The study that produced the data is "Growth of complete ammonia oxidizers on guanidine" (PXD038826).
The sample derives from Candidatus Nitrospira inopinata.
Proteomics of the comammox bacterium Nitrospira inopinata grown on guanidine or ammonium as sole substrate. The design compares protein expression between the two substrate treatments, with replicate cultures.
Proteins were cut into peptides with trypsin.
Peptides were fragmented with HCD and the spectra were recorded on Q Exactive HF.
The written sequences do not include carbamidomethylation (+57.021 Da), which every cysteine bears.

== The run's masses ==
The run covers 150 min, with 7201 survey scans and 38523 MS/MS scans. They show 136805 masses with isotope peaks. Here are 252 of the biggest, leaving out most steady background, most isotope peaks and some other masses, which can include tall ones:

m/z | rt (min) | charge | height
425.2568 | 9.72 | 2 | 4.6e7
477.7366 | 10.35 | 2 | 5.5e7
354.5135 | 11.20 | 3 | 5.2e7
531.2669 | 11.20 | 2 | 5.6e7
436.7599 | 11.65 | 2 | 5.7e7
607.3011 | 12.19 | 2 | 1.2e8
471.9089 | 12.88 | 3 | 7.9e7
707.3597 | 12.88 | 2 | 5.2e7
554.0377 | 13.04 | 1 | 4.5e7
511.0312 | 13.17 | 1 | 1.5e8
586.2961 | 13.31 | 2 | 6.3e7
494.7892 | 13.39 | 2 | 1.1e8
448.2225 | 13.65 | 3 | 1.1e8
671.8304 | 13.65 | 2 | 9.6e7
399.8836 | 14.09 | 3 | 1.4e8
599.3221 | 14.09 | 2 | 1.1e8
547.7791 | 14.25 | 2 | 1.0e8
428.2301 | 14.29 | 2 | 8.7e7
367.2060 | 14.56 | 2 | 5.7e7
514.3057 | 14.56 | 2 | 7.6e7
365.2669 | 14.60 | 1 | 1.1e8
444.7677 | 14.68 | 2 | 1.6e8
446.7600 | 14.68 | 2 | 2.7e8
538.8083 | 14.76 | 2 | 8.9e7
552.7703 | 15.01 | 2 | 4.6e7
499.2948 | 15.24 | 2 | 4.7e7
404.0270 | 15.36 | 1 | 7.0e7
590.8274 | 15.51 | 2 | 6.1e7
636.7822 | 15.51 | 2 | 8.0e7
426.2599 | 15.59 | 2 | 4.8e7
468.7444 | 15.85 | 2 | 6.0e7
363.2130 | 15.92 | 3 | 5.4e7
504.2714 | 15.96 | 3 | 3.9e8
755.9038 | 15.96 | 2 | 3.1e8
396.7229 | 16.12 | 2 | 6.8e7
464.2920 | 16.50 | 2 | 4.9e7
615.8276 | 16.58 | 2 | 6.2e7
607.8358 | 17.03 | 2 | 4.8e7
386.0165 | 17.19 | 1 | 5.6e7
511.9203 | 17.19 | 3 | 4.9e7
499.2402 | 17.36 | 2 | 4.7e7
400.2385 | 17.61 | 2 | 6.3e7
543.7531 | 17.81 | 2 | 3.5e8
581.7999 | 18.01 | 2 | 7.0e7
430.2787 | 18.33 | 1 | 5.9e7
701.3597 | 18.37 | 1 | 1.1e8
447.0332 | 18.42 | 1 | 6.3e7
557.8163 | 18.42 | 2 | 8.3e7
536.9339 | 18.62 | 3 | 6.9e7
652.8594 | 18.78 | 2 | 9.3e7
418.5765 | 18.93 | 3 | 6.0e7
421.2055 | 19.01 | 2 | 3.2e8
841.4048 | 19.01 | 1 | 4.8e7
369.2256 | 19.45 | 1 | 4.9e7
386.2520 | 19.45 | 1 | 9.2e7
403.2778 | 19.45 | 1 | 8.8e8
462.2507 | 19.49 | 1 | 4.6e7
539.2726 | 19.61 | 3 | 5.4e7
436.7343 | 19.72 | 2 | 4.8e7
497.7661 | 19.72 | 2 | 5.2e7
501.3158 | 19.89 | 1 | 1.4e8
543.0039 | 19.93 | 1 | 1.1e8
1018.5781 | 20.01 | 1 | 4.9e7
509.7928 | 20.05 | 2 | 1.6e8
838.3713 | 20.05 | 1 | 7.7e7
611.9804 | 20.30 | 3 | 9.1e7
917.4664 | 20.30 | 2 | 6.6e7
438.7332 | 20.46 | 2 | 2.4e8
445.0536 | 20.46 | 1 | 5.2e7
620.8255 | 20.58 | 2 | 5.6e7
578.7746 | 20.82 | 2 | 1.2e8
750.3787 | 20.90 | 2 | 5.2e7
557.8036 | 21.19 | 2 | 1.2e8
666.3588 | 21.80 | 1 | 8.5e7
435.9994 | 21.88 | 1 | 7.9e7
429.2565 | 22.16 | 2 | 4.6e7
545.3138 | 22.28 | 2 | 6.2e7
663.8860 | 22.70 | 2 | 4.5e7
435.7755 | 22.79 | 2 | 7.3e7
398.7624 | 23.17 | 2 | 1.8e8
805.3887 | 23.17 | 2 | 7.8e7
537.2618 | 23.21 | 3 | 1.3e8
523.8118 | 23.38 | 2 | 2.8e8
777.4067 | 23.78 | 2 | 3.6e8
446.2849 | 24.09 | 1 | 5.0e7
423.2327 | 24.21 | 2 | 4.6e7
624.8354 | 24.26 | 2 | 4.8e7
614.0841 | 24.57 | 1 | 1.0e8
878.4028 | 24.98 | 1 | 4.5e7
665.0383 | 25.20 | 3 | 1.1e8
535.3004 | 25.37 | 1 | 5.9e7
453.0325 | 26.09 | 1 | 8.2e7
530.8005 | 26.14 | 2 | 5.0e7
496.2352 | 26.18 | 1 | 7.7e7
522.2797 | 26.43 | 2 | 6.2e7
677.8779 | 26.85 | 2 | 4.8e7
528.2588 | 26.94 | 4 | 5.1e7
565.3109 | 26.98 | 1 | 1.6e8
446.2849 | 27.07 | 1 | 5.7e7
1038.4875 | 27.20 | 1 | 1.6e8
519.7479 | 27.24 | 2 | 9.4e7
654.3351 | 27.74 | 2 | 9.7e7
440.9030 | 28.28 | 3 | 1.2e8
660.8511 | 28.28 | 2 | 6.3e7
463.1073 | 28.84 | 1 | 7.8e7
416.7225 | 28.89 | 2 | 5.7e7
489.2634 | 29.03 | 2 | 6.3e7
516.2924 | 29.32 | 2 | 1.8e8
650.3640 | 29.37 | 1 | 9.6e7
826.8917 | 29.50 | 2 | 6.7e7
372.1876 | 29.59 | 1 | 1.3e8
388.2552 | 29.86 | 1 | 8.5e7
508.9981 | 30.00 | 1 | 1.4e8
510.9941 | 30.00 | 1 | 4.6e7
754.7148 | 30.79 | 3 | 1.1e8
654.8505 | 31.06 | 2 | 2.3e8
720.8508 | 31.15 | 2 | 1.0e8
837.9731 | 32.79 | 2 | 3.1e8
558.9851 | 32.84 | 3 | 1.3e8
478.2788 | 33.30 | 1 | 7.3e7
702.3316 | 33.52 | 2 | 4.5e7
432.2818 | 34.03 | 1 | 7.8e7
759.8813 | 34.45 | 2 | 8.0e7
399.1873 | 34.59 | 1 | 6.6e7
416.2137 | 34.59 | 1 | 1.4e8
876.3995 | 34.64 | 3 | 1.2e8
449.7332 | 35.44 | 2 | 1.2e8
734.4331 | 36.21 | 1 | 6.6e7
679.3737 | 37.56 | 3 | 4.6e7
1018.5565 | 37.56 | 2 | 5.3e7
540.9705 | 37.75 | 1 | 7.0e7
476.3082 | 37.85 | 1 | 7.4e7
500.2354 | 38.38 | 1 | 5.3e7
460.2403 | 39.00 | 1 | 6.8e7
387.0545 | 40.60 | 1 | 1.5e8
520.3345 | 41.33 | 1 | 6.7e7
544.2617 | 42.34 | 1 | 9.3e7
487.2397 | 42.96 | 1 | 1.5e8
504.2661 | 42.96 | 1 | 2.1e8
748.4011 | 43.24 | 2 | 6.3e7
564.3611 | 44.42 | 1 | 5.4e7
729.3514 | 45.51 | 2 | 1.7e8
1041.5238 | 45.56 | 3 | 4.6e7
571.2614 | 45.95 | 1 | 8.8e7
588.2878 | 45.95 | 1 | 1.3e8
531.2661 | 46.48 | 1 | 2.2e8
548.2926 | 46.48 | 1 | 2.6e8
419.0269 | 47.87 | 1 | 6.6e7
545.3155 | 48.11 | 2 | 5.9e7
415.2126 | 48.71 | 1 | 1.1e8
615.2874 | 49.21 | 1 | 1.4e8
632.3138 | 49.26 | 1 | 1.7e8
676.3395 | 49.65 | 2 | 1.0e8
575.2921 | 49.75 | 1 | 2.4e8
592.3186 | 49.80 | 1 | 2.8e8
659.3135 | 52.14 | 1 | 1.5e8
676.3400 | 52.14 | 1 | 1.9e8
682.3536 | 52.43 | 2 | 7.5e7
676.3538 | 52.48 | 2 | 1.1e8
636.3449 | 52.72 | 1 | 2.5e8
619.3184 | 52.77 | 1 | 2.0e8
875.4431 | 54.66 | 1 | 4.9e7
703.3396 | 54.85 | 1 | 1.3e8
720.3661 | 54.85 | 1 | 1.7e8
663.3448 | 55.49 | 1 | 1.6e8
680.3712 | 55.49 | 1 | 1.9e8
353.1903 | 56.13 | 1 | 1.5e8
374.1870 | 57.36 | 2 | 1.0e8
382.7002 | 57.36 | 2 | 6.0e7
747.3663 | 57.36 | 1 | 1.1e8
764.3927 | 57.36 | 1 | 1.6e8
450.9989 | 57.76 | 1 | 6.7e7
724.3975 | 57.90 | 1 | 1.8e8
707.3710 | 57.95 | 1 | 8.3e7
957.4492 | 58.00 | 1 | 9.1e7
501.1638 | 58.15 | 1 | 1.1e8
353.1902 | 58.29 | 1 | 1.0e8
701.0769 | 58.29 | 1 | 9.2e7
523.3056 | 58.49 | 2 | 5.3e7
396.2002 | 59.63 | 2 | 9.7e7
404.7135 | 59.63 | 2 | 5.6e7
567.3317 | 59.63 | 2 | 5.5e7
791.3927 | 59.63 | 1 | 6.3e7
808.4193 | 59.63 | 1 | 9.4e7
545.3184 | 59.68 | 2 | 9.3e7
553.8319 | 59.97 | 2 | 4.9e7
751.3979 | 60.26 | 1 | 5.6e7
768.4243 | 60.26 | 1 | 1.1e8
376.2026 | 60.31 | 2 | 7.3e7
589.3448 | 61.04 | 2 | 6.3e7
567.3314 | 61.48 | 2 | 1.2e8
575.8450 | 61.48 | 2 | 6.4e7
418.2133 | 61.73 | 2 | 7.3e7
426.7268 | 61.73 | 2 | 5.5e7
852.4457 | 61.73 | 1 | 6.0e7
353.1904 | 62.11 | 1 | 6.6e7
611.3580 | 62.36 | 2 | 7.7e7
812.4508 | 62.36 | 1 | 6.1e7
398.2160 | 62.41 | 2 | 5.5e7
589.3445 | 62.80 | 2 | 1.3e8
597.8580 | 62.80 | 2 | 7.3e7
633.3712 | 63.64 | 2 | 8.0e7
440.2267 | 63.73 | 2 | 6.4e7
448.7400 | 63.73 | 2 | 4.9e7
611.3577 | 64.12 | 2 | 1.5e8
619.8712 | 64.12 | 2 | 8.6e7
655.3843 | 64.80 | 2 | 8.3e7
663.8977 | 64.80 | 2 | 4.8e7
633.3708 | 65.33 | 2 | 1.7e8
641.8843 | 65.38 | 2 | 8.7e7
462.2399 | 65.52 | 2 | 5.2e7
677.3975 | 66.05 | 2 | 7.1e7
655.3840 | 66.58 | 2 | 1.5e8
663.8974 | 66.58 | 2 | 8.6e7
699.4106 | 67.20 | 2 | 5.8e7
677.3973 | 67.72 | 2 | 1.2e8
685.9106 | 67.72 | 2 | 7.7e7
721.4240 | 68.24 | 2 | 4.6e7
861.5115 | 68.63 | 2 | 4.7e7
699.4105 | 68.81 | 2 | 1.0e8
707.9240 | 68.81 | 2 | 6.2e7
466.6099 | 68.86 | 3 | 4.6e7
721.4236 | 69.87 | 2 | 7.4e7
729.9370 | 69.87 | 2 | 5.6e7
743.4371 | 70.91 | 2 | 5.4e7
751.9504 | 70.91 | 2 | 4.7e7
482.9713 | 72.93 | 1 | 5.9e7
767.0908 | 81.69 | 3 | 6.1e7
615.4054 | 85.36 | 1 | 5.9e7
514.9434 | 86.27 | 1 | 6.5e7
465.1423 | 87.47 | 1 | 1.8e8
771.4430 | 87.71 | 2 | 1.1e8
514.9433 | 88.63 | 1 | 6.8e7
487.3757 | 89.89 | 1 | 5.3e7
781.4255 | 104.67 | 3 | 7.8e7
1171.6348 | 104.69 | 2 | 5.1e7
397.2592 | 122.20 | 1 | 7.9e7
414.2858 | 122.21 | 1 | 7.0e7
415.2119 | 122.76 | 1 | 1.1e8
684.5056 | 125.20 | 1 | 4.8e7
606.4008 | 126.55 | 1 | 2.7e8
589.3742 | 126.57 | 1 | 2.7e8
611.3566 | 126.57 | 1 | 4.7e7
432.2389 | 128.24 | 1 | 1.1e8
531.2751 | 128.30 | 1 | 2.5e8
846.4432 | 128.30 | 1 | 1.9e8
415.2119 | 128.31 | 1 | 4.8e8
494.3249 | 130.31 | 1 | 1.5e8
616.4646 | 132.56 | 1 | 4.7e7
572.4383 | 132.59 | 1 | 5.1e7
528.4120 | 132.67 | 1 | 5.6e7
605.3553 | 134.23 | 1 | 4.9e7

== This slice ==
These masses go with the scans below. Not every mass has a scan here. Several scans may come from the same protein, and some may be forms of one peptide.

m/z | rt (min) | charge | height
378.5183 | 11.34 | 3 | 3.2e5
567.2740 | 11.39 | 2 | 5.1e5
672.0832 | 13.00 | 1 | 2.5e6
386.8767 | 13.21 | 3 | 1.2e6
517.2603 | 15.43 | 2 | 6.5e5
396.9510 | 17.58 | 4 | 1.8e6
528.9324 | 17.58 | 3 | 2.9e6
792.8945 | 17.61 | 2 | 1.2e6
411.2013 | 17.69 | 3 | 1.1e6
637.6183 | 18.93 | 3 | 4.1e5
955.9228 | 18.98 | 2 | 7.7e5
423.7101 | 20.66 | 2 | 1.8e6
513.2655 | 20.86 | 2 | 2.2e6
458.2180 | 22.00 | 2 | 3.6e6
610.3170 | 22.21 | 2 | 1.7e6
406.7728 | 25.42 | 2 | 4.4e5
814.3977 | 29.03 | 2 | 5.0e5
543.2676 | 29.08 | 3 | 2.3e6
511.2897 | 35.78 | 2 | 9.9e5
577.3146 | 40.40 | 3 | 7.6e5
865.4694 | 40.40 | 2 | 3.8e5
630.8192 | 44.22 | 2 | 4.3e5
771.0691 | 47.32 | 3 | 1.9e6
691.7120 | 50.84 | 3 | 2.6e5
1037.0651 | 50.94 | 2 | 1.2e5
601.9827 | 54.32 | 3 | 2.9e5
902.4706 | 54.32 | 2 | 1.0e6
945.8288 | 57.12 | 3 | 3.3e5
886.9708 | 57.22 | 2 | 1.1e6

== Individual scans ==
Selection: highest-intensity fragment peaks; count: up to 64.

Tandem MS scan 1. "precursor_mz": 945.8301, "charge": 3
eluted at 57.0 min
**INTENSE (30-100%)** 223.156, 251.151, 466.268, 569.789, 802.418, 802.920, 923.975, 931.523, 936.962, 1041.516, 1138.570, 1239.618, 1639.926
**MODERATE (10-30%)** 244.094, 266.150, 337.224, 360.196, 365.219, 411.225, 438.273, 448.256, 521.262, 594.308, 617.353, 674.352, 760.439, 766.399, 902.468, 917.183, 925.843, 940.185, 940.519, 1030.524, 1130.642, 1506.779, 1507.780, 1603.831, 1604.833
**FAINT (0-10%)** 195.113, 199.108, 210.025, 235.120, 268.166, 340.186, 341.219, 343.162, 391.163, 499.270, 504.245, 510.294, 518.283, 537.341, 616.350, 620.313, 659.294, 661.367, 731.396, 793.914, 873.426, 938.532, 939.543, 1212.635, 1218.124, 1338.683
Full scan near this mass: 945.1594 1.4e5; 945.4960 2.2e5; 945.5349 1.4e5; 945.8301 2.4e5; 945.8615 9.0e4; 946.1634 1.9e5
Fragment matches: 659.294 y5, 873.426 y7 +TL, 1041.516 y9 +PA, 521.262 y9 2+, 1138.570 y10 +P, 569.789 y10 2+, 1239.618 y11 +T, 620.313 y11 2+, 1338.683 y12 +V, 1506.779 y14 +PA, 1603.831 y15 +P, 802.418 y15 2+, 1218.124 y22 2+, 674.352 b6, 902.468 b8 +LD, 1030.524 b9 +Q, 1212.635 b11-H2O, 266.150 int(PPA), 268.166 int(PAV), 343.162 int(VDQ), 365.219 int(PPAV), 391.163 int(DQF), 466.268 int(PPAVT), 504.245 int(DQFL), 802.920 y15 2+ M+1, 1507.780 y14 M+1, 1604.833 y15 M+1
Peptide matches:
1) LAVDQFLDQVTPPAVTPPATLHESMR picked at isotope +2 [90%]
Source protein: Farnesyl diphosphate synthase (Modular protein) (NITINOP_0337, A0A0S4KPT7, Candidatus Nitrospira)

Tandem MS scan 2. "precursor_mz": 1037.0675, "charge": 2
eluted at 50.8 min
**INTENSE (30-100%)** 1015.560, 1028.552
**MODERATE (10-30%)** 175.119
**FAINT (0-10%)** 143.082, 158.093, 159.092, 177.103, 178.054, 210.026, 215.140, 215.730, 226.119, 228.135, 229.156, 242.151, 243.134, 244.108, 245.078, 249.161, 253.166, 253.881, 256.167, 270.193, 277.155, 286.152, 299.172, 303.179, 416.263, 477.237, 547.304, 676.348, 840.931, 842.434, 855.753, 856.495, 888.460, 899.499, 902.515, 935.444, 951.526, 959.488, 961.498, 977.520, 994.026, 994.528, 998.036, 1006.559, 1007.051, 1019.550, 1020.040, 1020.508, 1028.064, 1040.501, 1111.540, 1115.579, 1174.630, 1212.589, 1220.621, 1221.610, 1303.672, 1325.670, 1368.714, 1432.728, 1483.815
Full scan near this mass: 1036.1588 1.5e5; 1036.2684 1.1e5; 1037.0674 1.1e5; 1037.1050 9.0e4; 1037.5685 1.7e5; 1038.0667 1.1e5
Fragment matches: 175.119 y1 +R, 303.179 y2 +Q, 416.263 y3 +L, 547.304 y4 +M, 676.348 y5 +E, 902.515 y7 +LI, 1174.630 y10 +GSQ, 1303.672 y11 +E, 1432.728 y12 +E, 270.193 b2 +IR, 899.499 b7, 158.093 y1-NH3, 286.152 y2-NH3, 253.166 b2-NH3, 1028.064 p-H2O 2+, 1028.552 p-NH3 2+
Peptide matches:
1) IRLSK(carb)EEGSQLIEMLQR [85%]
2) something else [15%]
Source protein: Uncharacterized protein (NITINOP_2115, A0A0S4KTI3, Candidatus Nitrospira)

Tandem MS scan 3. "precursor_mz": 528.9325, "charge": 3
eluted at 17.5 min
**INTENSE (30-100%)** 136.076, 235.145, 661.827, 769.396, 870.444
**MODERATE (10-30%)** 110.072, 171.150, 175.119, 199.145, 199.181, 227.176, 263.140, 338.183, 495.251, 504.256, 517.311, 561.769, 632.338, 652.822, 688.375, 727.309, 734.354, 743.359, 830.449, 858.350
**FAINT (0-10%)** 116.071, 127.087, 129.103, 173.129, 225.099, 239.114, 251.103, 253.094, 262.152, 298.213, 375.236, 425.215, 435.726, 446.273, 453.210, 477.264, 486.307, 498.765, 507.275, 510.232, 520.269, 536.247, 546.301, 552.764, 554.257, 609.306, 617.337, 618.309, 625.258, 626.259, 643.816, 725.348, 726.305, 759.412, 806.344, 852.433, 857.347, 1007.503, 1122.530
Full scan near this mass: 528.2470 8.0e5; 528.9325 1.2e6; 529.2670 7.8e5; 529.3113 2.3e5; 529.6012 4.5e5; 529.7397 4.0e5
Fragment matches: 175.119 y1 +R, 262.152 y2 +S, 375.236 y3 +L, 446.273 y4 +A, 517.311 y5 +A, 632.338 y6 +D, 769.396 y7 +H, 870.444 y8 +T, 435.726 y8 2+, 1007.503 y9 +H, 504.256 y9 2+, 1122.530 y10 +D, 561.769 y10 2+, 618.309 y11 2+ +L, 661.827 y12 2+ +S, 743.359 y13 2+ +Y, 263.140 b2 +VY, 852.433 y8-H2O, 495.251 y9-H2O 2+, 552.764 y10-H2O 2+, 609.306 y11-H2O 2+, 652.822 y12-H2O 2+, 734.354 y13-H2O 2+, 235.145 a2, 225.099 int(DH-CO), 239.114 int(HT), 251.103 int(YS), 253.094 int(DH), 453.210 int(SLDH), 110.072 H immonium, 136.076 Y immonium
Peptide matches:
1) VYSLDHTHDAALSR [99%]
Source protein: HD/PDEase domain-containing protein (NITINOP_3143, A0A0S4KUM5, Candidatus Nitrospira)

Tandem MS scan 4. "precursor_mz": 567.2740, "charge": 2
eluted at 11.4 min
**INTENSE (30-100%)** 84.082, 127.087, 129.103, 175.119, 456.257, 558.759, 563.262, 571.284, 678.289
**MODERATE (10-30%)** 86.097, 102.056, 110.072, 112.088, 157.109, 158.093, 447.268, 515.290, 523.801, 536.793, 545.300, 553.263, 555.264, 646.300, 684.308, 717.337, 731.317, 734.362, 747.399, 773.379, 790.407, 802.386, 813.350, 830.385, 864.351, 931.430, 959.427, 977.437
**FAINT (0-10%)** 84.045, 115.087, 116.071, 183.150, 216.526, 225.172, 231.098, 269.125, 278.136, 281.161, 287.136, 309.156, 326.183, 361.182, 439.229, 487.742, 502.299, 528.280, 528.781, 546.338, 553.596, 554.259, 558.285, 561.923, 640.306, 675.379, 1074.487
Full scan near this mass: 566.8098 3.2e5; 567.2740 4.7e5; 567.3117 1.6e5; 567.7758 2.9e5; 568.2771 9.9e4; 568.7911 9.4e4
Fragment matches: 175.119 y1 +R, 563.262 y4 +CVE, 678.289 y5 +D, 864.351 y7 +AD, 977.437 y8 +L, 456.257 b4, 571.284 b5 +D, 731.317 b6 +C, 830.385 b7 +V, 959.427 b8 +E, 157.109 y1-H2O, 158.093 y1-NH3, 287.136 y2-NH3, 439.229 b4-NH3, 554.259 b5-NH3, 813.350 b7-NH3, 802.386 a7, 931.430 a8, 558.759 p-NH3 2+, 84.045 E-H2O immonium, 86.097 L/I immonium, 102.056 E immonium, 112.088 R-NH3 immonium
Peptide matches:
1) RLADDCVER [99%]
Source protein: Farnesyl diphosphate synthase (Modular protein) (NITINOP_0337, A0A0S4KPT7, Candidatus Nitrospira)

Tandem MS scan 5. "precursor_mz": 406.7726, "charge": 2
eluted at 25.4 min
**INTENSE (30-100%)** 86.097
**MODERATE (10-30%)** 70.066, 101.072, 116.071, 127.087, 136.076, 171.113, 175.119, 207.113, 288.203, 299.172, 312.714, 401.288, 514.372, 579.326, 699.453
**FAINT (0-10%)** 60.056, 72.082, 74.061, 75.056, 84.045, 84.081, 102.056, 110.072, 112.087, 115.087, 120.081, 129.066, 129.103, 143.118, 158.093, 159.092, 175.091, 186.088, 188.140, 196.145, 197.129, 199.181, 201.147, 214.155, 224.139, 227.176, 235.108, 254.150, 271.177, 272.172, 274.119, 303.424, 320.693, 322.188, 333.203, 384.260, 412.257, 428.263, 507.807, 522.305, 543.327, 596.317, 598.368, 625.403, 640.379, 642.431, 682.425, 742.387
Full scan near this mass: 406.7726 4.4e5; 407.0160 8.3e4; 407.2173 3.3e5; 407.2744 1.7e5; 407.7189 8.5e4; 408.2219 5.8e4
Fragment matches: 175.119 y1 +R, 288.203 y2 +I, 401.288 y3 +I, 514.372 y4 +I, 642.431 y5 +Q, 699.453 y6 +G, 171.113 b2 +LG, 299.172 b3 +Q, 412.257 b4 +I, 158.093 y1-NH3, 384.260 y3-NH3, 625.403 y5-NH3, 682.425 y6-NH3, 143.118 a2, 271.177 a3, 186.088 int(GQ), 199.181 int(II-CO), 227.176 int(II), 84.045 Q-NH3 immonium, 86.097 L/I immonium, 101.072 Q immonium, 112.087 R-NH3 immonium
Peptide matches:
1) LGQIIIR [99%]
Source protein: HD/PDEase domain-containing protein (NITINOP_3143, A0A0S4KUM5, Candidatus Nitrospira)

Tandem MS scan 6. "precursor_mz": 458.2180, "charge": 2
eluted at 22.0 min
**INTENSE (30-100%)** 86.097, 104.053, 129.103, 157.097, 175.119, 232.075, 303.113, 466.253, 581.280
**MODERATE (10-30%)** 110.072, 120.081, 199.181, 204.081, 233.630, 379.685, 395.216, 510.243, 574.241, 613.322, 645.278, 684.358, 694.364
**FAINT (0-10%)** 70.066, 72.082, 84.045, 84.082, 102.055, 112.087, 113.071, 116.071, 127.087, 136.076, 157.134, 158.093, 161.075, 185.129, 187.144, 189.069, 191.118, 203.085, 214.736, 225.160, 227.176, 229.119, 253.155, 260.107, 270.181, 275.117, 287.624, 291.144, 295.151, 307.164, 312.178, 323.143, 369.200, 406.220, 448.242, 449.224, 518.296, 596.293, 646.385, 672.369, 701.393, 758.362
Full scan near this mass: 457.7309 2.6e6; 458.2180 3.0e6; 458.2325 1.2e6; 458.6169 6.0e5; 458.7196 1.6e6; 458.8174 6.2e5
Fragment matches: 175.119 y1 +R, 312.178 y2 +H, 369.200 y3 +G, 466.253 y4 +P, 233.630 y4 2+, 613.322 y5 +F, 307.164 y5 2+, 684.358 y6 +A, 232.075 b2 +(carb)-GM, 303.113 b3 +A, 158.093 y1-NH3, 295.151 y2-NH3, 448.242 y4-H2O, 449.224 y4-NH3, 596.293 y5-NH3, 204.081 a2, 275.117 a3, 203.085 int(MA), 70.066 P immonium, 104.053 M immonium, 110.072 H immonium, 112.087 R-NH3 immonium, 120.081 F immonium
Peptide matches:
1) (carb)-GMAFPGHR [90%]
Source protein: HD/PDEase domain-containing protein (NITINOP_3143, A0A0S4KUM5, Candidatus Nitrospira)

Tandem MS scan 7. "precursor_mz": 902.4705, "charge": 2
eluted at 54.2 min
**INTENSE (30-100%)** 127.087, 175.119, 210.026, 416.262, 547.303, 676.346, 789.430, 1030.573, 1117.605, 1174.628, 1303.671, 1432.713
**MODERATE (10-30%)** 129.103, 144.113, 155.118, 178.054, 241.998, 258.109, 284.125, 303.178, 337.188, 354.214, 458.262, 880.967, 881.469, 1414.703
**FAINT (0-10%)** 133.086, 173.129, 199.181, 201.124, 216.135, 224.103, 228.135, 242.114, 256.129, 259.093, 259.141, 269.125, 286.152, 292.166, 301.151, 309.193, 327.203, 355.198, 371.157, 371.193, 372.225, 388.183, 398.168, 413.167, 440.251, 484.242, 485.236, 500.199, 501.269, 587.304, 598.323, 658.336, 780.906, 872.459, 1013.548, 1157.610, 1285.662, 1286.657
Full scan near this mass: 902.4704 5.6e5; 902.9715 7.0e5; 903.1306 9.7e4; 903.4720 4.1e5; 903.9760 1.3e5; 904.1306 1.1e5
Relative to scan 2, the neutral mass is about 269.19 Da lighter. The peaks in common include scan 2's y1, y2, y3, y4, y5, y10, y11 and y12.
Fragment matches: 175.119 y1 +R, 303.178 y2 +Q, 416.262 y3 +L, 547.303 y4 +M, 676.346 y5 +E, 789.430 y6 +I, 1030.573 y8 +QL, 1117.605 y9 +S, 1174.628 y10 +G, 1303.671 y11 +E, 1432.713 y12 +E, 201.124 b2 +LS, 372.225 b3 +K(carb), 501.269 b4 +E, 286.152 y2-NH3, 658.336 y5-H2O, 1013.548 y8-NH3, 1157.610 y10-NH3, 1285.662 y11-H2O, 1414.703 y12-H2O, 354.214 b3-H2O, 355.198 b3-NH3, 484.242 b4-NH3, 173.129 a2, 259.093 int(EE), 259.141 int(SK(carb)), 301.151 int(K(carb)E), 388.183 int(SK(carb)E), 1286.657 y11-H2O M+1
Peptide matches:
1) LSK(carb)EEGSQLIEMLQR [80%]
2) (carb)-LSKEEGSQLIEMLQR [10%]
The site of the modification is ambiguous.
Source protein: Uncharacterized protein (NITINOP_2115, A0A0S4KTI3, Candidatus Nitrospira)

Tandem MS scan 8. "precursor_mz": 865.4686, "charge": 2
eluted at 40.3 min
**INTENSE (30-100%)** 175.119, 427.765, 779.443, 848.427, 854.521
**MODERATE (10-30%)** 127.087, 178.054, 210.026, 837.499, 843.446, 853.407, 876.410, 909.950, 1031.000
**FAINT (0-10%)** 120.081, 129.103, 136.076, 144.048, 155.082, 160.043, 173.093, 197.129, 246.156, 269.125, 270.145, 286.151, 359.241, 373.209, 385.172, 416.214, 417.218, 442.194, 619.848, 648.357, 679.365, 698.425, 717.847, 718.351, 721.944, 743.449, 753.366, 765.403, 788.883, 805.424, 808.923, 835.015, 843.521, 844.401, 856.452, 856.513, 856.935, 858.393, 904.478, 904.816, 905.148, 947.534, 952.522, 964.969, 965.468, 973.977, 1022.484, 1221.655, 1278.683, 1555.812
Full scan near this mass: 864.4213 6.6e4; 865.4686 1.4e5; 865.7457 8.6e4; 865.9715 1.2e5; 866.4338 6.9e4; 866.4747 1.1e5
Fragment matches: 175.119 y1 +R, 246.156 y2 +A, 359.241 y3 +I, 854.521 y7, 619.848 y11 2+, 648.357 y12 2+ +G, 765.403 y14 2+ +SF, 808.923 y15 2+ +S, 876.410 b9, 1555.812 b15, 837.499 y7-NH3, 952.522 y8-NH3, 1221.655 y11-NH3, 1278.683 y12-NH3, 270.145 b3-H2O, 417.218 b4-H2O, 858.393 b9-H2O, 385.172 int(PTAD), 120.081 F immonium
Peptide matches:
1) LSSFGPTADPLREIAR [99%]
Source protein: Farnesyl diphosphate synthase (Modular protein) (NITINOP_0337, A0A0S4KPT7, Candidatus Nitrospira)

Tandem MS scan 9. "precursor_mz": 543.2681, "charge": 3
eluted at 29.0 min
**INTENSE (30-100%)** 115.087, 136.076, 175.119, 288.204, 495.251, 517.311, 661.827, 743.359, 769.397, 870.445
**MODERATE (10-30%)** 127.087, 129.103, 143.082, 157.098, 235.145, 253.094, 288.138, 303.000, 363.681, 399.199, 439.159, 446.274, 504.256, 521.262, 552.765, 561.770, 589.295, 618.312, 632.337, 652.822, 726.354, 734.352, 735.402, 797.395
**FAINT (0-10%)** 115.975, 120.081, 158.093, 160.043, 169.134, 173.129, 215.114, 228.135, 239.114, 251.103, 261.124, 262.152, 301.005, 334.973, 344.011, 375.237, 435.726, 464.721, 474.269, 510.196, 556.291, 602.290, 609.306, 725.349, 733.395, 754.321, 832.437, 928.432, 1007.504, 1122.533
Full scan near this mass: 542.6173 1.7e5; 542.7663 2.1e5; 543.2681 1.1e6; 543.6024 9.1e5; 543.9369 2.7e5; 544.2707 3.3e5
Compared with scan 3, this peptide measures about 43.01 Da heavier. Shared peaks include scan 3's y8 2+, y9, y9 2+, y10, y10 2+, y11 2+, y12 2+ and y13 2+.
Fragment matches: 175.119 y1 +R, 262.152 y2 +S, 375.237 y3 +L, 446.274 y4 +A, 517.311 y5 +A, 632.337 y6 +D, 769.397 y7 +H, 870.445 y8 +T, 435.726 y8 2+, 1007.504 y9 +H, 504.256 y9 2+, 1122.533 y10 +D, 561.770 y10 2+, 618.312 y11 2+ +L, 661.827 y12 2+ +S, 743.359 y13 2+ +Y, 143.082 b1 +(carb)-V, 158.093 y1-NH3, 495.251 y9-H2O 2+, 552.765 y10-H2O 2+, 609.306 y11-H2O 2+, 652.822 y12-H2O 2+, 734.352 y13-H2O 2+, 288.138 b2-H2O, 115.087 a1, 239.114 int(HT), 251.103 int(YS), 253.094 int(DH), 136.076 Y immonium
Peptide matches:
1) (carb)-VYSLDHTHDAALSR [90%]
Source protein: HD/PDEase domain-containing protein (NITINOP_3143, A0A0S4KUM5, Candidatus Nitrospira)

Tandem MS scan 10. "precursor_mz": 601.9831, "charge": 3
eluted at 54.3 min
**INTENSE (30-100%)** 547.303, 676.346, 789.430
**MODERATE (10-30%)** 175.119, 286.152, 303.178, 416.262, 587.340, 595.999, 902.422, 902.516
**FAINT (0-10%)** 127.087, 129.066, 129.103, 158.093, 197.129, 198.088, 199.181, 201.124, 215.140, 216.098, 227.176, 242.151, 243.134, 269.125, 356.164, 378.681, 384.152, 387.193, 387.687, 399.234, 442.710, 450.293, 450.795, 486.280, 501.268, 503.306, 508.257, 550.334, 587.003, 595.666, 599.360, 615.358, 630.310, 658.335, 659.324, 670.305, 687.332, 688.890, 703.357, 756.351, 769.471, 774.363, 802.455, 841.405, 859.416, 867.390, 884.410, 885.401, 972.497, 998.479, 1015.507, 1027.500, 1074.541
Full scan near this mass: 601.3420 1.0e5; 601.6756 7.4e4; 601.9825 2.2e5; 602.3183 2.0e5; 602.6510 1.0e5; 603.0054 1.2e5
Compared with scan 2, the neutral mass is about 269.19 Da lighter. Shared peaks include scan 2's y1, y2, y3, y4, y5 and y7. Moved by the same mass: scan 2's b7 to 630.310 (b5 here).
Fragment matches: 175.119 y1 +R, 303.178 y2 +Q, 416.262 y3 +L, 547.303 y4 +M, 676.346 y5 +E, 789.430 y6 +I, 902.516 y7 +L, 201.124 b2 +LS, 501.268 b4 +K(carb)E, 630.310 b5 +E, 687.332 b6 +G, 774.363 b7 +S, 387.687 b7 2+, 902.422 b8 +Q, 1015.507 b9 +L, 508.257 b9 2+, 158.093 y1-NH3, 286.152 y2-NH3, 399.234 y3-NH3, 658.335 y5-H2O, 659.324 y5-NH3, 670.305 b6-NH3, 756.351 b7-H2O, 378.681 b7-H2O 2+, 884.410 b8-H2O, 885.401 b8-NH3, 442.710 b8-H2O 2+, 998.479 b9-NH3, 198.088 int(SQ-H2O), 199.181 int(LI-CO), 215.140 int(IE-CO), 216.098 int(SQ), 227.176 int(LI), 242.151 int(QL), 243.134 int(IE)
Peptide matches:
1) LSK(carb)EEGSQLIEMLQR [60%]
2) (carb)-LSKEEGSQLIEMLQR [20%]
3) something else [20%]
The site of the modification is ambiguous.
Source protein: Uncharacterized protein (NITINOP_2115, A0A0S4KTI3, Candidatus Nitrospira)

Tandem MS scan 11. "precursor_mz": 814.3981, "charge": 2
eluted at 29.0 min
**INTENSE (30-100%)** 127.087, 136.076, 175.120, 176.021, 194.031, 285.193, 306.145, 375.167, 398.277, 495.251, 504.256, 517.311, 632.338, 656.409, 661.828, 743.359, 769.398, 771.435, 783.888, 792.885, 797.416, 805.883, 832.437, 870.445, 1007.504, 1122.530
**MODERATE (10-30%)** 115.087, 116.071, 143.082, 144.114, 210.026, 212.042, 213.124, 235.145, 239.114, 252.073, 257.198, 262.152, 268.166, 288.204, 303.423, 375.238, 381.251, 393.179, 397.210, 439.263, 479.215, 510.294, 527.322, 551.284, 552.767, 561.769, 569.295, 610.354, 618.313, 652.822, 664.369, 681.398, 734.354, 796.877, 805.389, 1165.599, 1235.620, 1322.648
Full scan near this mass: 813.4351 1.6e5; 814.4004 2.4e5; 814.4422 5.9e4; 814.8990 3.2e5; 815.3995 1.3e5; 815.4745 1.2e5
The same neutral mass as scan 9, at another charge and at about the same time. Recurring here: scan 9's y8, y9, y9 2+, y10, y10 2+, y11 2+, y12 2+ and y13 2+.
Fragment matches: 175.120 y1 +R, 262.152 y2 +S, 375.238 y3 +L, 517.311 y5 +AA, 632.338 y6 +D, 769.398 y7 +H, 870.445 y8 +T, 1007.504 y9 +H, 504.256 y9 2+, 1122.530 y10 +D, 561.769 y10 2+, 1235.620 y11 +L, 618.313 y11 2+, 1322.648 y12 +S, 661.828 y12 2+, 743.359 y13 2+ +Y, 143.082 b1 +(carb)-V, 306.145 b2 +Y, 393.179 b3 +S, 495.251 y9-H2O 2+, 552.767 y10-H2O 2+, 652.822 y12-H2O 2+, 734.354 y13-H2O 2+, 375.167 b3-H2O, 115.087 a1, 805.389 p-H2O 2+, 805.883 p-NH3 2+, 239.114 int(HT), 479.215 int(YSLD), 136.076 Y immonium
Peptide matches:
1) (carb)-VYSLDHTHDAALSR [90%]
Source protein: HD/PDEase domain-containing protein (NITINOP_3143, A0A0S4KUM5, Candidatus Nitrospira)

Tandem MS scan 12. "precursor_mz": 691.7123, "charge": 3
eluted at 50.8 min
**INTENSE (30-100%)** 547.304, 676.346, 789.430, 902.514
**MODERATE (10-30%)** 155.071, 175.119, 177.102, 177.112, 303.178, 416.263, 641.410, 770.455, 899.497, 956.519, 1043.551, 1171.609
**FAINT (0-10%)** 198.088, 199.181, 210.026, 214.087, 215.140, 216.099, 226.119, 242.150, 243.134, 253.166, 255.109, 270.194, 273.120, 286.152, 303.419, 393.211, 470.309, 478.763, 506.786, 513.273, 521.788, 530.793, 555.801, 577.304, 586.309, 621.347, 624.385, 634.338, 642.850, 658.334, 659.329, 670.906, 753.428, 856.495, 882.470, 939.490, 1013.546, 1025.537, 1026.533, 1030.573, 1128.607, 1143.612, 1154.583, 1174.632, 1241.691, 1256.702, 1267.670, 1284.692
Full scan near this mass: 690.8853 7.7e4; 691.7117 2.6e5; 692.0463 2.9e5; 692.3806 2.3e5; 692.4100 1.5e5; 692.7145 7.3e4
The same neutral mass as scan 2, at another charge and at about the same time. Shared peaks include scan 2's b7, y1, y2, y3, y4, y5, y7 and y10.
Fragment matches: 175.119 y1 +R, 303.178 y2 +Q, 416.263 y3 +L, 547.304 y4 +M, 676.346 y5 +E, 789.430 y6 +I, 902.514 y7 +L, 1030.573 y8 +Q, 1174.632 y10 +GS, 270.194 b2 +IR, 470.309 b4 +LS, 641.410 b5 +K(carb), 770.455 b6 +E, 899.497 b7 +E, 956.519 b8 +G, 478.763 b8 2+, 1043.551 b9 +S, 1171.609 b10 +Q, 586.309 b10 2+, 1284.692 b11 +L, 642.850 b11 2+, 286.152 y2-NH3, 658.334 y5-H2O, 1013.546 y8-NH3, 506.786 y8-H2O 2+, 253.166 b2-NH3, 624.385 b5-NH3, 753.428 b6-NH3, 882.470 b7-NH3, 939.490 b8-NH3, 1025.537 b9-H2O, 1026.533 b9-NH3, 513.273 b9-H2O 2+, 1154.583 b10-NH3, 577.304 b10-H2O 2+, 1267.670 b11-NH3, 634.338 b11-NH3 2+, 1143.612 a10, 1256.702 a11, 198.088 int(SQ-H2O), 215.140 int(IE-CO), 216.099 int(SQ), 242.150 int(QL), 243.134 int(IE), 255.109 int(GSQ-H2O), 273.120 int(GSQ)
Peptide matches:
1) IRLSK(carb)EEGSQLIEMLQR [90%]
Source protein: Uncharacterized protein (NITINOP_2115, A0A0S4KTI3, Candidatus Nitrospira)

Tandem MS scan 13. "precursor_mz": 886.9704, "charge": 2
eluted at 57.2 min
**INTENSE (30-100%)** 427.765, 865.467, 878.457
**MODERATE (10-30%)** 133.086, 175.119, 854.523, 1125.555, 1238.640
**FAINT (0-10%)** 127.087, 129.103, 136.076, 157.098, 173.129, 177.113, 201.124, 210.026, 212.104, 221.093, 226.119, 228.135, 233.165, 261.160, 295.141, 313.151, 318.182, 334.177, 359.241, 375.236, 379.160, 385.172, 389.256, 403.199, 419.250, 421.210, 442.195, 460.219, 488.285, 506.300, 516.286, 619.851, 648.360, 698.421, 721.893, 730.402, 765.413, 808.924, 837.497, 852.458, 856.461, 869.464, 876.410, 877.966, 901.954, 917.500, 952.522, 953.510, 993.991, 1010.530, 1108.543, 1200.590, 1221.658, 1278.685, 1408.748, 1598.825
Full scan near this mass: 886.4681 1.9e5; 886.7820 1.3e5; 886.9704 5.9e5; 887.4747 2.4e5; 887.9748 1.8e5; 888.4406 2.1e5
Relative to scan 8, this peptide measures about 43.00 Da heavier. Recurring here: scan 8's y1, y3, y7, y11 2+, y12 2+, y14 2+ and y15 2+. Shifted by that mass: scan 8's b15 to 1598.825.
Fragment matches: 175.119 y1 +R, 359.241 y3 +IA, 488.285 y4 +E, 854.523 y7 +PLR, 619.851 y11 2+, 648.360 y12 2+ +G, 721.893 y13 2+ +F, 765.413 y14 2+ +S, 808.924 y15 2+ +S, 157.098 b1 +(carb)-L, 1598.825 b15, 837.497 y7-NH3, 952.522 y8-NH3, 1221.658 y11-NH3, 1278.685 y12-NH3, 226.119 b2-H2O, 313.151 b3-H2O, 460.219 b4-H2O, 129.103 a1, 877.966 p-H2O 2+, 878.457 p-NH3 2+, 379.160 int(SSFG), 385.172 int(PTAD), 403.199 int(FGPT)
Peptide matches:
1) (carb)-LSSFGPTADPLREIAR [90%]
Source protein: Farnesyl diphosphate synthase (Modular protein) (NITINOP_0337, A0A0S4KPT7, Candidatus Nitrospira)

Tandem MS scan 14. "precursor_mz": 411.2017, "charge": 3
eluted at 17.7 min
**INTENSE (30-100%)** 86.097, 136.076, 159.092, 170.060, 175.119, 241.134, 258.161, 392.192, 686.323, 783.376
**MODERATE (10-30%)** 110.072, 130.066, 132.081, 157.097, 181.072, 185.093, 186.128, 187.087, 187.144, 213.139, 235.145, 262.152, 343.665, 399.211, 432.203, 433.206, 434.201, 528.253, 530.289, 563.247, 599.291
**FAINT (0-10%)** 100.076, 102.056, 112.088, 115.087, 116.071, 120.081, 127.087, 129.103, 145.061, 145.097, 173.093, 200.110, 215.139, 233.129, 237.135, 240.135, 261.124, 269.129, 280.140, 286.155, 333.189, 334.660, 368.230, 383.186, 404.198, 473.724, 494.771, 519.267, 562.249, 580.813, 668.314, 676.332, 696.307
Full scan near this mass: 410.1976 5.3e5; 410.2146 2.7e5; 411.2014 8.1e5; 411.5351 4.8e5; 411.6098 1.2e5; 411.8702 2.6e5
Fragment matches: 175.119 y1 +R, 262.152 y2 +S, 399.211 y3 +H, 200.110 y3 2+, 528.253 y4 +E, 599.291 y5 +A, 686.323 y6 +S, 343.665 y6 2+, 783.376 y7 +P, 392.192 y7 2+, 473.724 y8 2+ +Y, 286.155 b2 +WV, 668.314 y6-H2O, 334.660 y6-H2O 2+, 383.186 y7-H2O 2+, 258.161 a2, 157.097 int(PS-CO), 185.093 int(PS), 233.129 int(YP-CO), 261.124 int(YP), 102.056 E immonium, 110.072 H immonium, 112.088 R-NH3 immonium, 136.076 Y immonium, 159.092 W immonium
Peptide matches:
1) WVYPSAEHSR [99%]
Source protein: HD/PDEase domain-containing protein (NITINOP_3143, A0A0S4KUM5, Candidatus Nitrospira)

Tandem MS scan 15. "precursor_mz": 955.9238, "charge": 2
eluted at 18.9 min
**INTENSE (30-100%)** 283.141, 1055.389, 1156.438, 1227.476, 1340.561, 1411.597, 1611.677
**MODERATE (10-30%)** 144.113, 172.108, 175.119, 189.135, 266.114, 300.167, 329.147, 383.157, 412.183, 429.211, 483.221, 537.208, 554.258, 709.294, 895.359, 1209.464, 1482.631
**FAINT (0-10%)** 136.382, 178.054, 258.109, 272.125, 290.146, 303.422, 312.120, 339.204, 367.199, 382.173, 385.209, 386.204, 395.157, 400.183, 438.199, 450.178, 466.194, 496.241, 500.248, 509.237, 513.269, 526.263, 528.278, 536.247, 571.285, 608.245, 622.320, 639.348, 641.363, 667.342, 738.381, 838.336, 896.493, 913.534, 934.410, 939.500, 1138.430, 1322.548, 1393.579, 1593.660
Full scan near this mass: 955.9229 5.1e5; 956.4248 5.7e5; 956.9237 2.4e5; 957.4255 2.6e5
Fragment matches: 175.119 y1 +R, 290.146 y2 +D, 450.178 y3 +C, 537.208 y4 +S, 608.245 y5 +A, 709.294 y6 +T, 838.336 y7 +E, 895.359 y8 +G, 1055.389 y9 +C, 1156.438 y10 +T, 1227.476 y11 +A, 1340.561 y12 +L, 1411.597 y13 +A, 1482.631 y14 +A, 1611.677 y15 +E, 300.167 b2 +K(carb)Q, 429.211 b3 +E, 500.248 b4 +A, 571.285 b5 +A, 1138.430 y10-H2O, 1209.464 y11-H2O, 1322.548 y12-H2O, 1393.579 y13-H2O, 1593.660 y15-H2O, 283.141 b2-NH3, 412.183 b3-NH3, 483.221 b4-NH3, 554.258 b5-NH3, 667.342 b6-NH3, 738.381 b7-NH3, 144.113 a1, 258.109 int(QE), 272.125 int(EAA), 329.147 int(QEA), 385.209 int(EAAL), 400.183 int(QEAA)
Peptide matches:
1) K(carb)QEAALATCGETASCDR [90%]
Source protein: Uncharacterized protein (NITINOP_2115, A0A0S4KTI3, Candidatus Nitrospira)

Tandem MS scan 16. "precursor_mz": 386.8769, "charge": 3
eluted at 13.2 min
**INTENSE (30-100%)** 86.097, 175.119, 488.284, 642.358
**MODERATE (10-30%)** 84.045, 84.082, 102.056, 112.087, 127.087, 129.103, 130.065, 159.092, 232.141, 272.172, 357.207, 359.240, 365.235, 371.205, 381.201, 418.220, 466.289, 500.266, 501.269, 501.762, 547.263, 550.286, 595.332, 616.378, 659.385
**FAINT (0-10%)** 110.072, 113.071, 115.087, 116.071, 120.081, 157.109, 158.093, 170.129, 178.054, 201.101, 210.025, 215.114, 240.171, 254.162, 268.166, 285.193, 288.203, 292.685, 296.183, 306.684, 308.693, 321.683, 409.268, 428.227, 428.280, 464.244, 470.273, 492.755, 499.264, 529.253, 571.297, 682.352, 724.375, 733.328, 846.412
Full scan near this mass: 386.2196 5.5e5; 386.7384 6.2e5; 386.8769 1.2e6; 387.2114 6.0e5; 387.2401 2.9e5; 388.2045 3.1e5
Fragment matches: 175.119 y1 +R, 232.141 y2 +G, 418.220 y3 +W, 547.263 y4 +E, 733.328 y6 +GE, 846.412 y7 +L, 501.762 y8 2+ +R, 157.109 b2 2+ +RR, 306.684 b5 2+ +LGE, 371.205 b6 2+ +E, 464.244 b7 2+ +W, 492.755 b8 2+ +G, 158.093 y1-NH3, 215.114 y2-NH3, 201.101 y3-NH3 2+, 529.253 y4-H2O, 296.183 b2-NH3, 409.268 b3-NH3, 466.289 b4-NH3, 595.332 b5-NH3, 724.375 b6-NH3, 381.201 p-NH3 3+, 84.045 E-H2O immonium, 86.097 L/I immonium, 102.056 E immonium, 112.087 R-NH3 immonium, 159.092 W immonium
Peptide matches:
1) RRLGEEWGR [99%]
Source protein: HD/PDEase domain-containing protein (NITINOP_3143, A0A0S4KUM5, Candidatus Nitrospira)

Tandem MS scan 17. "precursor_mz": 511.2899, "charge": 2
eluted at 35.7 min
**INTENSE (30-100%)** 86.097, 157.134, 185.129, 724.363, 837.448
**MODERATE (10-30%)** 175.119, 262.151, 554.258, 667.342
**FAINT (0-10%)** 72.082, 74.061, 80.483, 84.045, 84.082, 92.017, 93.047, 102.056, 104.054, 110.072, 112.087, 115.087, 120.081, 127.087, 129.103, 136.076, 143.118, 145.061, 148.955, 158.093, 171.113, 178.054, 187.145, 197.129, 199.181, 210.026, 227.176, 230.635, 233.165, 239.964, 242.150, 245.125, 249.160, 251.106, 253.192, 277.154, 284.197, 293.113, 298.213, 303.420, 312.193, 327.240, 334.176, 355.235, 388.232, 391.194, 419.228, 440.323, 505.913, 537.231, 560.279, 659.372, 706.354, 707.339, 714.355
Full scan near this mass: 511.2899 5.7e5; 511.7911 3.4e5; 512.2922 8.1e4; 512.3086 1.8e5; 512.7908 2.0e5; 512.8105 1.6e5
Fragment matches: 175.119 y1 +R, 262.151 y2 +S, 391.194 y3 +E, 554.258 y4 +Y, 667.342 y5 +L, 334.176 y5 2+, 724.363 y6 +G, 837.448 y7 +L, 419.228 y7 2+, 185.129 b2 +AL, 298.213 b3 +L, 355.235 b4 +G, 158.093 y1-NH3, 245.125 y2-NH3, 537.231 y4-NH3, 706.354 y6-H2O, 707.339 y6-NH3, 157.134 a2, 327.240 a4, 143.118 int(LG-CO), 171.113 int(LG), 199.181 int(LL-CO), 227.176 int(LL), 249.160 int(LY-CO), 277.154 int(LY), 284.197 int(LLG), 293.113 int(YE), 84.045 E-H2O immonium, 86.097 L/I immonium, 102.056 E immonium, 112.087 R-NH3 immonium, 136.076 Y immonium
Peptide matches:
1) ALLGLYESR [99%]
Source protein: Uncharacterized protein (NITINOP_2115, A0A0S4KTI3, Candidatus Nitrospira)

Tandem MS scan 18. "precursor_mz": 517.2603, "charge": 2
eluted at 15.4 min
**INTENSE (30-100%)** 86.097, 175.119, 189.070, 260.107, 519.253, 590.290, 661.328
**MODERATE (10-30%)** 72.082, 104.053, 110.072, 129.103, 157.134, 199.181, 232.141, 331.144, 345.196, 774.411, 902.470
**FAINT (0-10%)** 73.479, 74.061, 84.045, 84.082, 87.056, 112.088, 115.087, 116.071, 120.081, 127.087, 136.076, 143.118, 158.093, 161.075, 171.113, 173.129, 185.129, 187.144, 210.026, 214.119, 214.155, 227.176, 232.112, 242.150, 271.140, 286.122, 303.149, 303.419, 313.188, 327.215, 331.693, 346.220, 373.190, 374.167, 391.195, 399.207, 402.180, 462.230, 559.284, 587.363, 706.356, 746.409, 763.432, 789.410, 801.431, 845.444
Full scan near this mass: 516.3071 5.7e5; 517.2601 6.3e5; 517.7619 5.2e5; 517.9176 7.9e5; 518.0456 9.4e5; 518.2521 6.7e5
Fragment matches: 175.119 y1 +R, 391.195 y3 +TD, 462.230 y4 +A, 519.253 y5 +G, 590.290 y6 +A, 661.328 y7 +A, 774.411 y8 +I, 845.444 y9 +A, 902.470 y10 +G, 189.070 b2 +MG, 260.107 b3 +A, 373.190 b4 +I, 158.093 y1-NH3, 374.167 y3-NH3, 161.075 a2, 232.112 a3, 345.196 a4, 157.134 int(AI-CO), 185.129 int(AI), 242.150 int(GAI), 271.140 int(AAGA), 313.188 int(GAIA), 74.061 T immonium, 86.097 L/I immonium, 104.053 M immonium, 112.088 R-NH3 immonium
Peptide matches:
1) MGAIAAGATDR [99%]
Source protein: Farnesyl diphosphate synthase (Modular protein) (NITINOP_0337, A0A0S4KPT7, Candidatus Nitrospira)

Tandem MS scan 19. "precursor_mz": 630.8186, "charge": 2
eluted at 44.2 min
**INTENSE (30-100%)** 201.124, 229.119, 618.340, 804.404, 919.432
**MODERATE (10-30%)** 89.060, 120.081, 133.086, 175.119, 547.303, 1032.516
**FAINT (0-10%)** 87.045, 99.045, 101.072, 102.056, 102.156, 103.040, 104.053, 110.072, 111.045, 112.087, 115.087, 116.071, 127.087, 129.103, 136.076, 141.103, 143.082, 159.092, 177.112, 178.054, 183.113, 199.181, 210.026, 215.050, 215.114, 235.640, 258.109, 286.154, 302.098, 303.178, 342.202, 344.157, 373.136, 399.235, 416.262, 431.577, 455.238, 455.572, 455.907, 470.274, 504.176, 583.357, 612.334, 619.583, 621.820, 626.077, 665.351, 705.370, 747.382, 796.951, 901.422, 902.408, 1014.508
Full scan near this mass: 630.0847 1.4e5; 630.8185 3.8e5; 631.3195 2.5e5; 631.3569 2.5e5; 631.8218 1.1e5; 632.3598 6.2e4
Fragment matches: 175.119 y1 +R, 303.178 y2 +Q, 416.262 y3 +I, 547.303 y4 +M, 618.340 y5 +A, 747.382 y6 +E, 804.404 y7 +G, 919.432 y8 +D, 1032.516 y9 +L, 229.119 b2 +DL, 342.202 b3 +L, 286.154 y2-NH3, 399.235 y3-NH3, 901.422 y8-H2O, 902.408 y8-NH3, 1014.508 y9-H2O, 201.124 a2, 258.109 int(GEA), 302.098 int(DGE), 373.136 int(DGEA), 101.072 Q immonium, 102.056 E immonium, 104.053 M immonium, 112.087 R-NH3 immonium
Peptide matches:
1) DLLDGEAMIQR [99%]
Source protein: Uncharacterized protein (NITINOP_2115, A0A0S4KTI3, Candidatus Nitrospira)

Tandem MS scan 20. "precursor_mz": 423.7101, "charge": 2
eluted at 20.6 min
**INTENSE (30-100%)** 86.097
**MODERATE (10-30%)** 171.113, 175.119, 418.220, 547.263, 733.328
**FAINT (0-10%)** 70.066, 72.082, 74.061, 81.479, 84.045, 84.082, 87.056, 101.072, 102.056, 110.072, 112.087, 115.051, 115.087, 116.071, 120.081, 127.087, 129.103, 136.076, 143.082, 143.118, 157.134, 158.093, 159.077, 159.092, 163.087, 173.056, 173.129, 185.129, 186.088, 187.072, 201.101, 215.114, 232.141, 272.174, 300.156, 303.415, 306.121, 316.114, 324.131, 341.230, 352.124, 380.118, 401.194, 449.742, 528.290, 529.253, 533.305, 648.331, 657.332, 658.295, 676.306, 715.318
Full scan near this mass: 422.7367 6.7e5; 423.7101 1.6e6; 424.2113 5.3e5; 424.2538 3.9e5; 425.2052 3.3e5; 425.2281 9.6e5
Compared with scan 16, this peptide measures about 312.20 Da lighter. Shared peaks include scan 16's y1, y2, y3, y4 and y6.
Fragment matches: 175.119 y1 +R, 232.141 y2 +G, 418.220 y3 +W, 547.263 y4 +E, 676.306 y5 +E, 733.328 y6 +G, 171.113 b2 +LG, 300.156 b3 +E, 158.093 y1-NH3, 215.114 y2-NH3, 401.194 y3-NH3, 529.253 y4-H2O, 658.295 y5-H2O, 715.318 y6-H2O, 143.118 a2, 159.077 int(GE-CO), 187.072 int(GE), 316.114 int(GEE), 84.045 E-H2O immonium, 86.097 L/I immonium, 102.056 E immonium, 112.087 R-NH3 immonium, 159.092 W immonium
Peptide matches:
1) LGEEWGR [99%]
Source protein: HD/PDEase domain-containing protein (NITINOP_3143, A0A0S4KUM5, Candidatus Nitrospira)

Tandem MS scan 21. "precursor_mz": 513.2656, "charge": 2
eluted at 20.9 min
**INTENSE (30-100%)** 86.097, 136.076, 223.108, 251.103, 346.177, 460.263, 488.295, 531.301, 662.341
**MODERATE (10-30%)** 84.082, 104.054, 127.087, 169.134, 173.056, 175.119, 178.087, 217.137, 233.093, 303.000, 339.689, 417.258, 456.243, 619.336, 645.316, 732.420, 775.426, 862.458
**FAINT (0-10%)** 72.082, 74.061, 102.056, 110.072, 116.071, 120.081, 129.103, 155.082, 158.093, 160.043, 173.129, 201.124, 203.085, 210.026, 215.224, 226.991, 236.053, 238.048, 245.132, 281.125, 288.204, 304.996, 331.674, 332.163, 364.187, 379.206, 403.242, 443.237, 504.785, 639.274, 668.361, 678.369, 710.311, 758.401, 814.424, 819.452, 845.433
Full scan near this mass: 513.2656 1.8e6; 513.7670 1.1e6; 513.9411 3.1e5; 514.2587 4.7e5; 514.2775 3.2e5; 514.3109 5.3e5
Fragment matches: 175.119 y1 +R, 403.242 y3 +GK(carb), 460.263 y4 +G, 531.301 y5 +A, 662.341 y6 +M, 331.674 y6 2+, 775.426 y7 +L, 862.458 y8 +S, 251.103 b2 +YS, 364.187 b3 +L, 158.093 y1-NH3, 443.237 y4-NH3, 645.316 y6-NH3, 758.401 y7-NH3, 845.433 y8-NH3, 233.093 b2-H2O, 346.177 b3-H2O, 223.108 a2, 173.129 int(SL-CO), 201.124 int(SL), 203.085 int(MA), 217.137 int(LM-CO), 245.132 int(LM), 332.163 int(SLM), 86.097 L/I immonium, 104.054 M immonium, 136.076 Y immonium
Peptide matches:
1) YSLMAGGK(carb)R [85%]
2) something else [15%]
Source protein: Farnesyl diphosphate synthase (Modular protein) (NITINOP_0337, A0A0S4KPT7, Candidatus Nitrospira)

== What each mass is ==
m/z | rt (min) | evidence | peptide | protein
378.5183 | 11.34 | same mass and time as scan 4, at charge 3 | RLADDCVER | Farnesyl diphosphate synthase (Modular protein) (A0A0S4KPT7)
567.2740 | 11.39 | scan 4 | RLADDCVER | Farnesyl diphosphate synthase (Modular protein) (A0A0S4KPT7)
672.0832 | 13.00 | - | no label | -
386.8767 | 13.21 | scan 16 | RRLGEEWGR | HD/PDEase domain-containing protein (A0A0S4KUM5)
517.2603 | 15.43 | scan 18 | MGAIAAGATDR | Farnesyl diphosphate synthase (Modular protein) (A0A0S4KPT7)
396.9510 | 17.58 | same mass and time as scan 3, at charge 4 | VYSLDHTHDAALSR | HD/PDEase domain-containing protein (A0A0S4KUM5)
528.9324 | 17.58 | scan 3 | VYSLDHTHDAALSR | HD/PDEase domain-containing protein (A0A0S4KUM5)
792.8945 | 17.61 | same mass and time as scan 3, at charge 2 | VYSLDHTHDAALSR | HD/PDEase domain-containing protein (A0A0S4KUM5)
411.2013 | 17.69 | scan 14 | WVYPSAEHSR | HD/PDEase domain-containing protein (A0A0S4KUM5)
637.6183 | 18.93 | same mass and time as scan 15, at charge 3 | K(carb)QEAALATCGETASCDR | Uncharacterized protein (A0A0S4KTI3)
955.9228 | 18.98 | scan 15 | K(carb)QEAALATCGETASCDR | Uncharacterized protein (A0A0S4KTI3)
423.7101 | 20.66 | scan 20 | LGEEWGR | HD/PDEase domain-containing protein (A0A0S4KUM5)
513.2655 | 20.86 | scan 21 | YSLMAGGK(carb)R | Farnesyl diphosphate synthase (Modular protein) (A0A0S4KPT7)
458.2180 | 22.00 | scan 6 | (carb)-GMAFPGHR | HD/PDEase domain-containing protein (A0A0S4KUM5)
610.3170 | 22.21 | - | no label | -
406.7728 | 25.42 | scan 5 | LGQIIIR | HD/PDEase domain-containing protein (A0A0S4KUM5)
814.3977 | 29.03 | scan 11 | (carb)-VYSLDHTHDAALSR | HD/PDEase domain-containing protein (A0A0S4KUM5)
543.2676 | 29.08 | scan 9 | (carb)-VYSLDHTHDAALSR | HD/PDEase domain-containing protein (A0A0S4KUM5)
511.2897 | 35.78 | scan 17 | ALLGLYESR | Uncharacterized protein (A0A0S4KTI3)
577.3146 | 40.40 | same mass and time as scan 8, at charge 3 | LSSFGPTADPLREIAR | Farnesyl diphosphate synthase (Modular protein) (A0A0S4KPT7)
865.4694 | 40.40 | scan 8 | LSSFGPTADPLREIAR | Farnesyl diphosphate synthase (Modular protein) (A0A0S4KPT7)
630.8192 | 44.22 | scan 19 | DLLDGEAMIQR | Uncharacterized protein (A0A0S4KTI3)
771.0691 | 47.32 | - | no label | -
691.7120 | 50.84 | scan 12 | IRLSK(carb)EEGSQLIEMLQR | Uncharacterized protein (A0A0S4KTI3)
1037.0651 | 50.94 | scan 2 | IRLSK(carb)EEGSQLIEMLQR | Uncharacterized protein (A0A0S4KTI3)
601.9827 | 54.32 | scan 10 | LSK(carb)EEGSQLIEMLQR (site uncertain) | Uncharacterized protein (A0A0S4KTI3)
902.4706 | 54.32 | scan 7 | LSK(carb)EEGSQLIEMLQR (site uncertain) | Uncharacterized protein (A0A0S4KTI3)
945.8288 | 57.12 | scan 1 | LAVDQFLDQVTPPAVTPPATLHESMR picked at isotope +2 | Farnesyl diphosphate synthase (Modular protein) (A0A0S4KPT7)
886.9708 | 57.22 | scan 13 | (carb)-LSSFGPTADPLREIAR | Farnesyl diphosphate synthase (Modular protein) (A0A0S4KPT7)

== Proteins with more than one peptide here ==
- Scans 1, 4, 8, 13, 18 and 21: 5 peptides of Farnesyl diphosphate synthase (Modular protein) (NITINOP_0337, A0A0S4KPT7, Candidatus Nitrospira). These scans cover residues 99-133, 280-290, 348-356 and 361-376 of its 383 residues.
- Scans 2, 7, 10, 12, 15, 17 and 19: 5 peptides of Uncharacterized protein (NITINOP_2115, A0A0S4KTI3, Candidatus Nitrospira). These scans cover residues 47-63, 69-77 and 145-172 of its 247 residues.
- Scans 3, 5, 6, 9, 11, 14, 16 and 20: 6 peptides of HD/PDEase domain-containing protein (NITINOP_3143, A0A0S4KUM5, Candidatus Nitrospira). These scans cover residues 64-73, 145-151, 332-340, 364-371 and 442-455 of its 472 residues.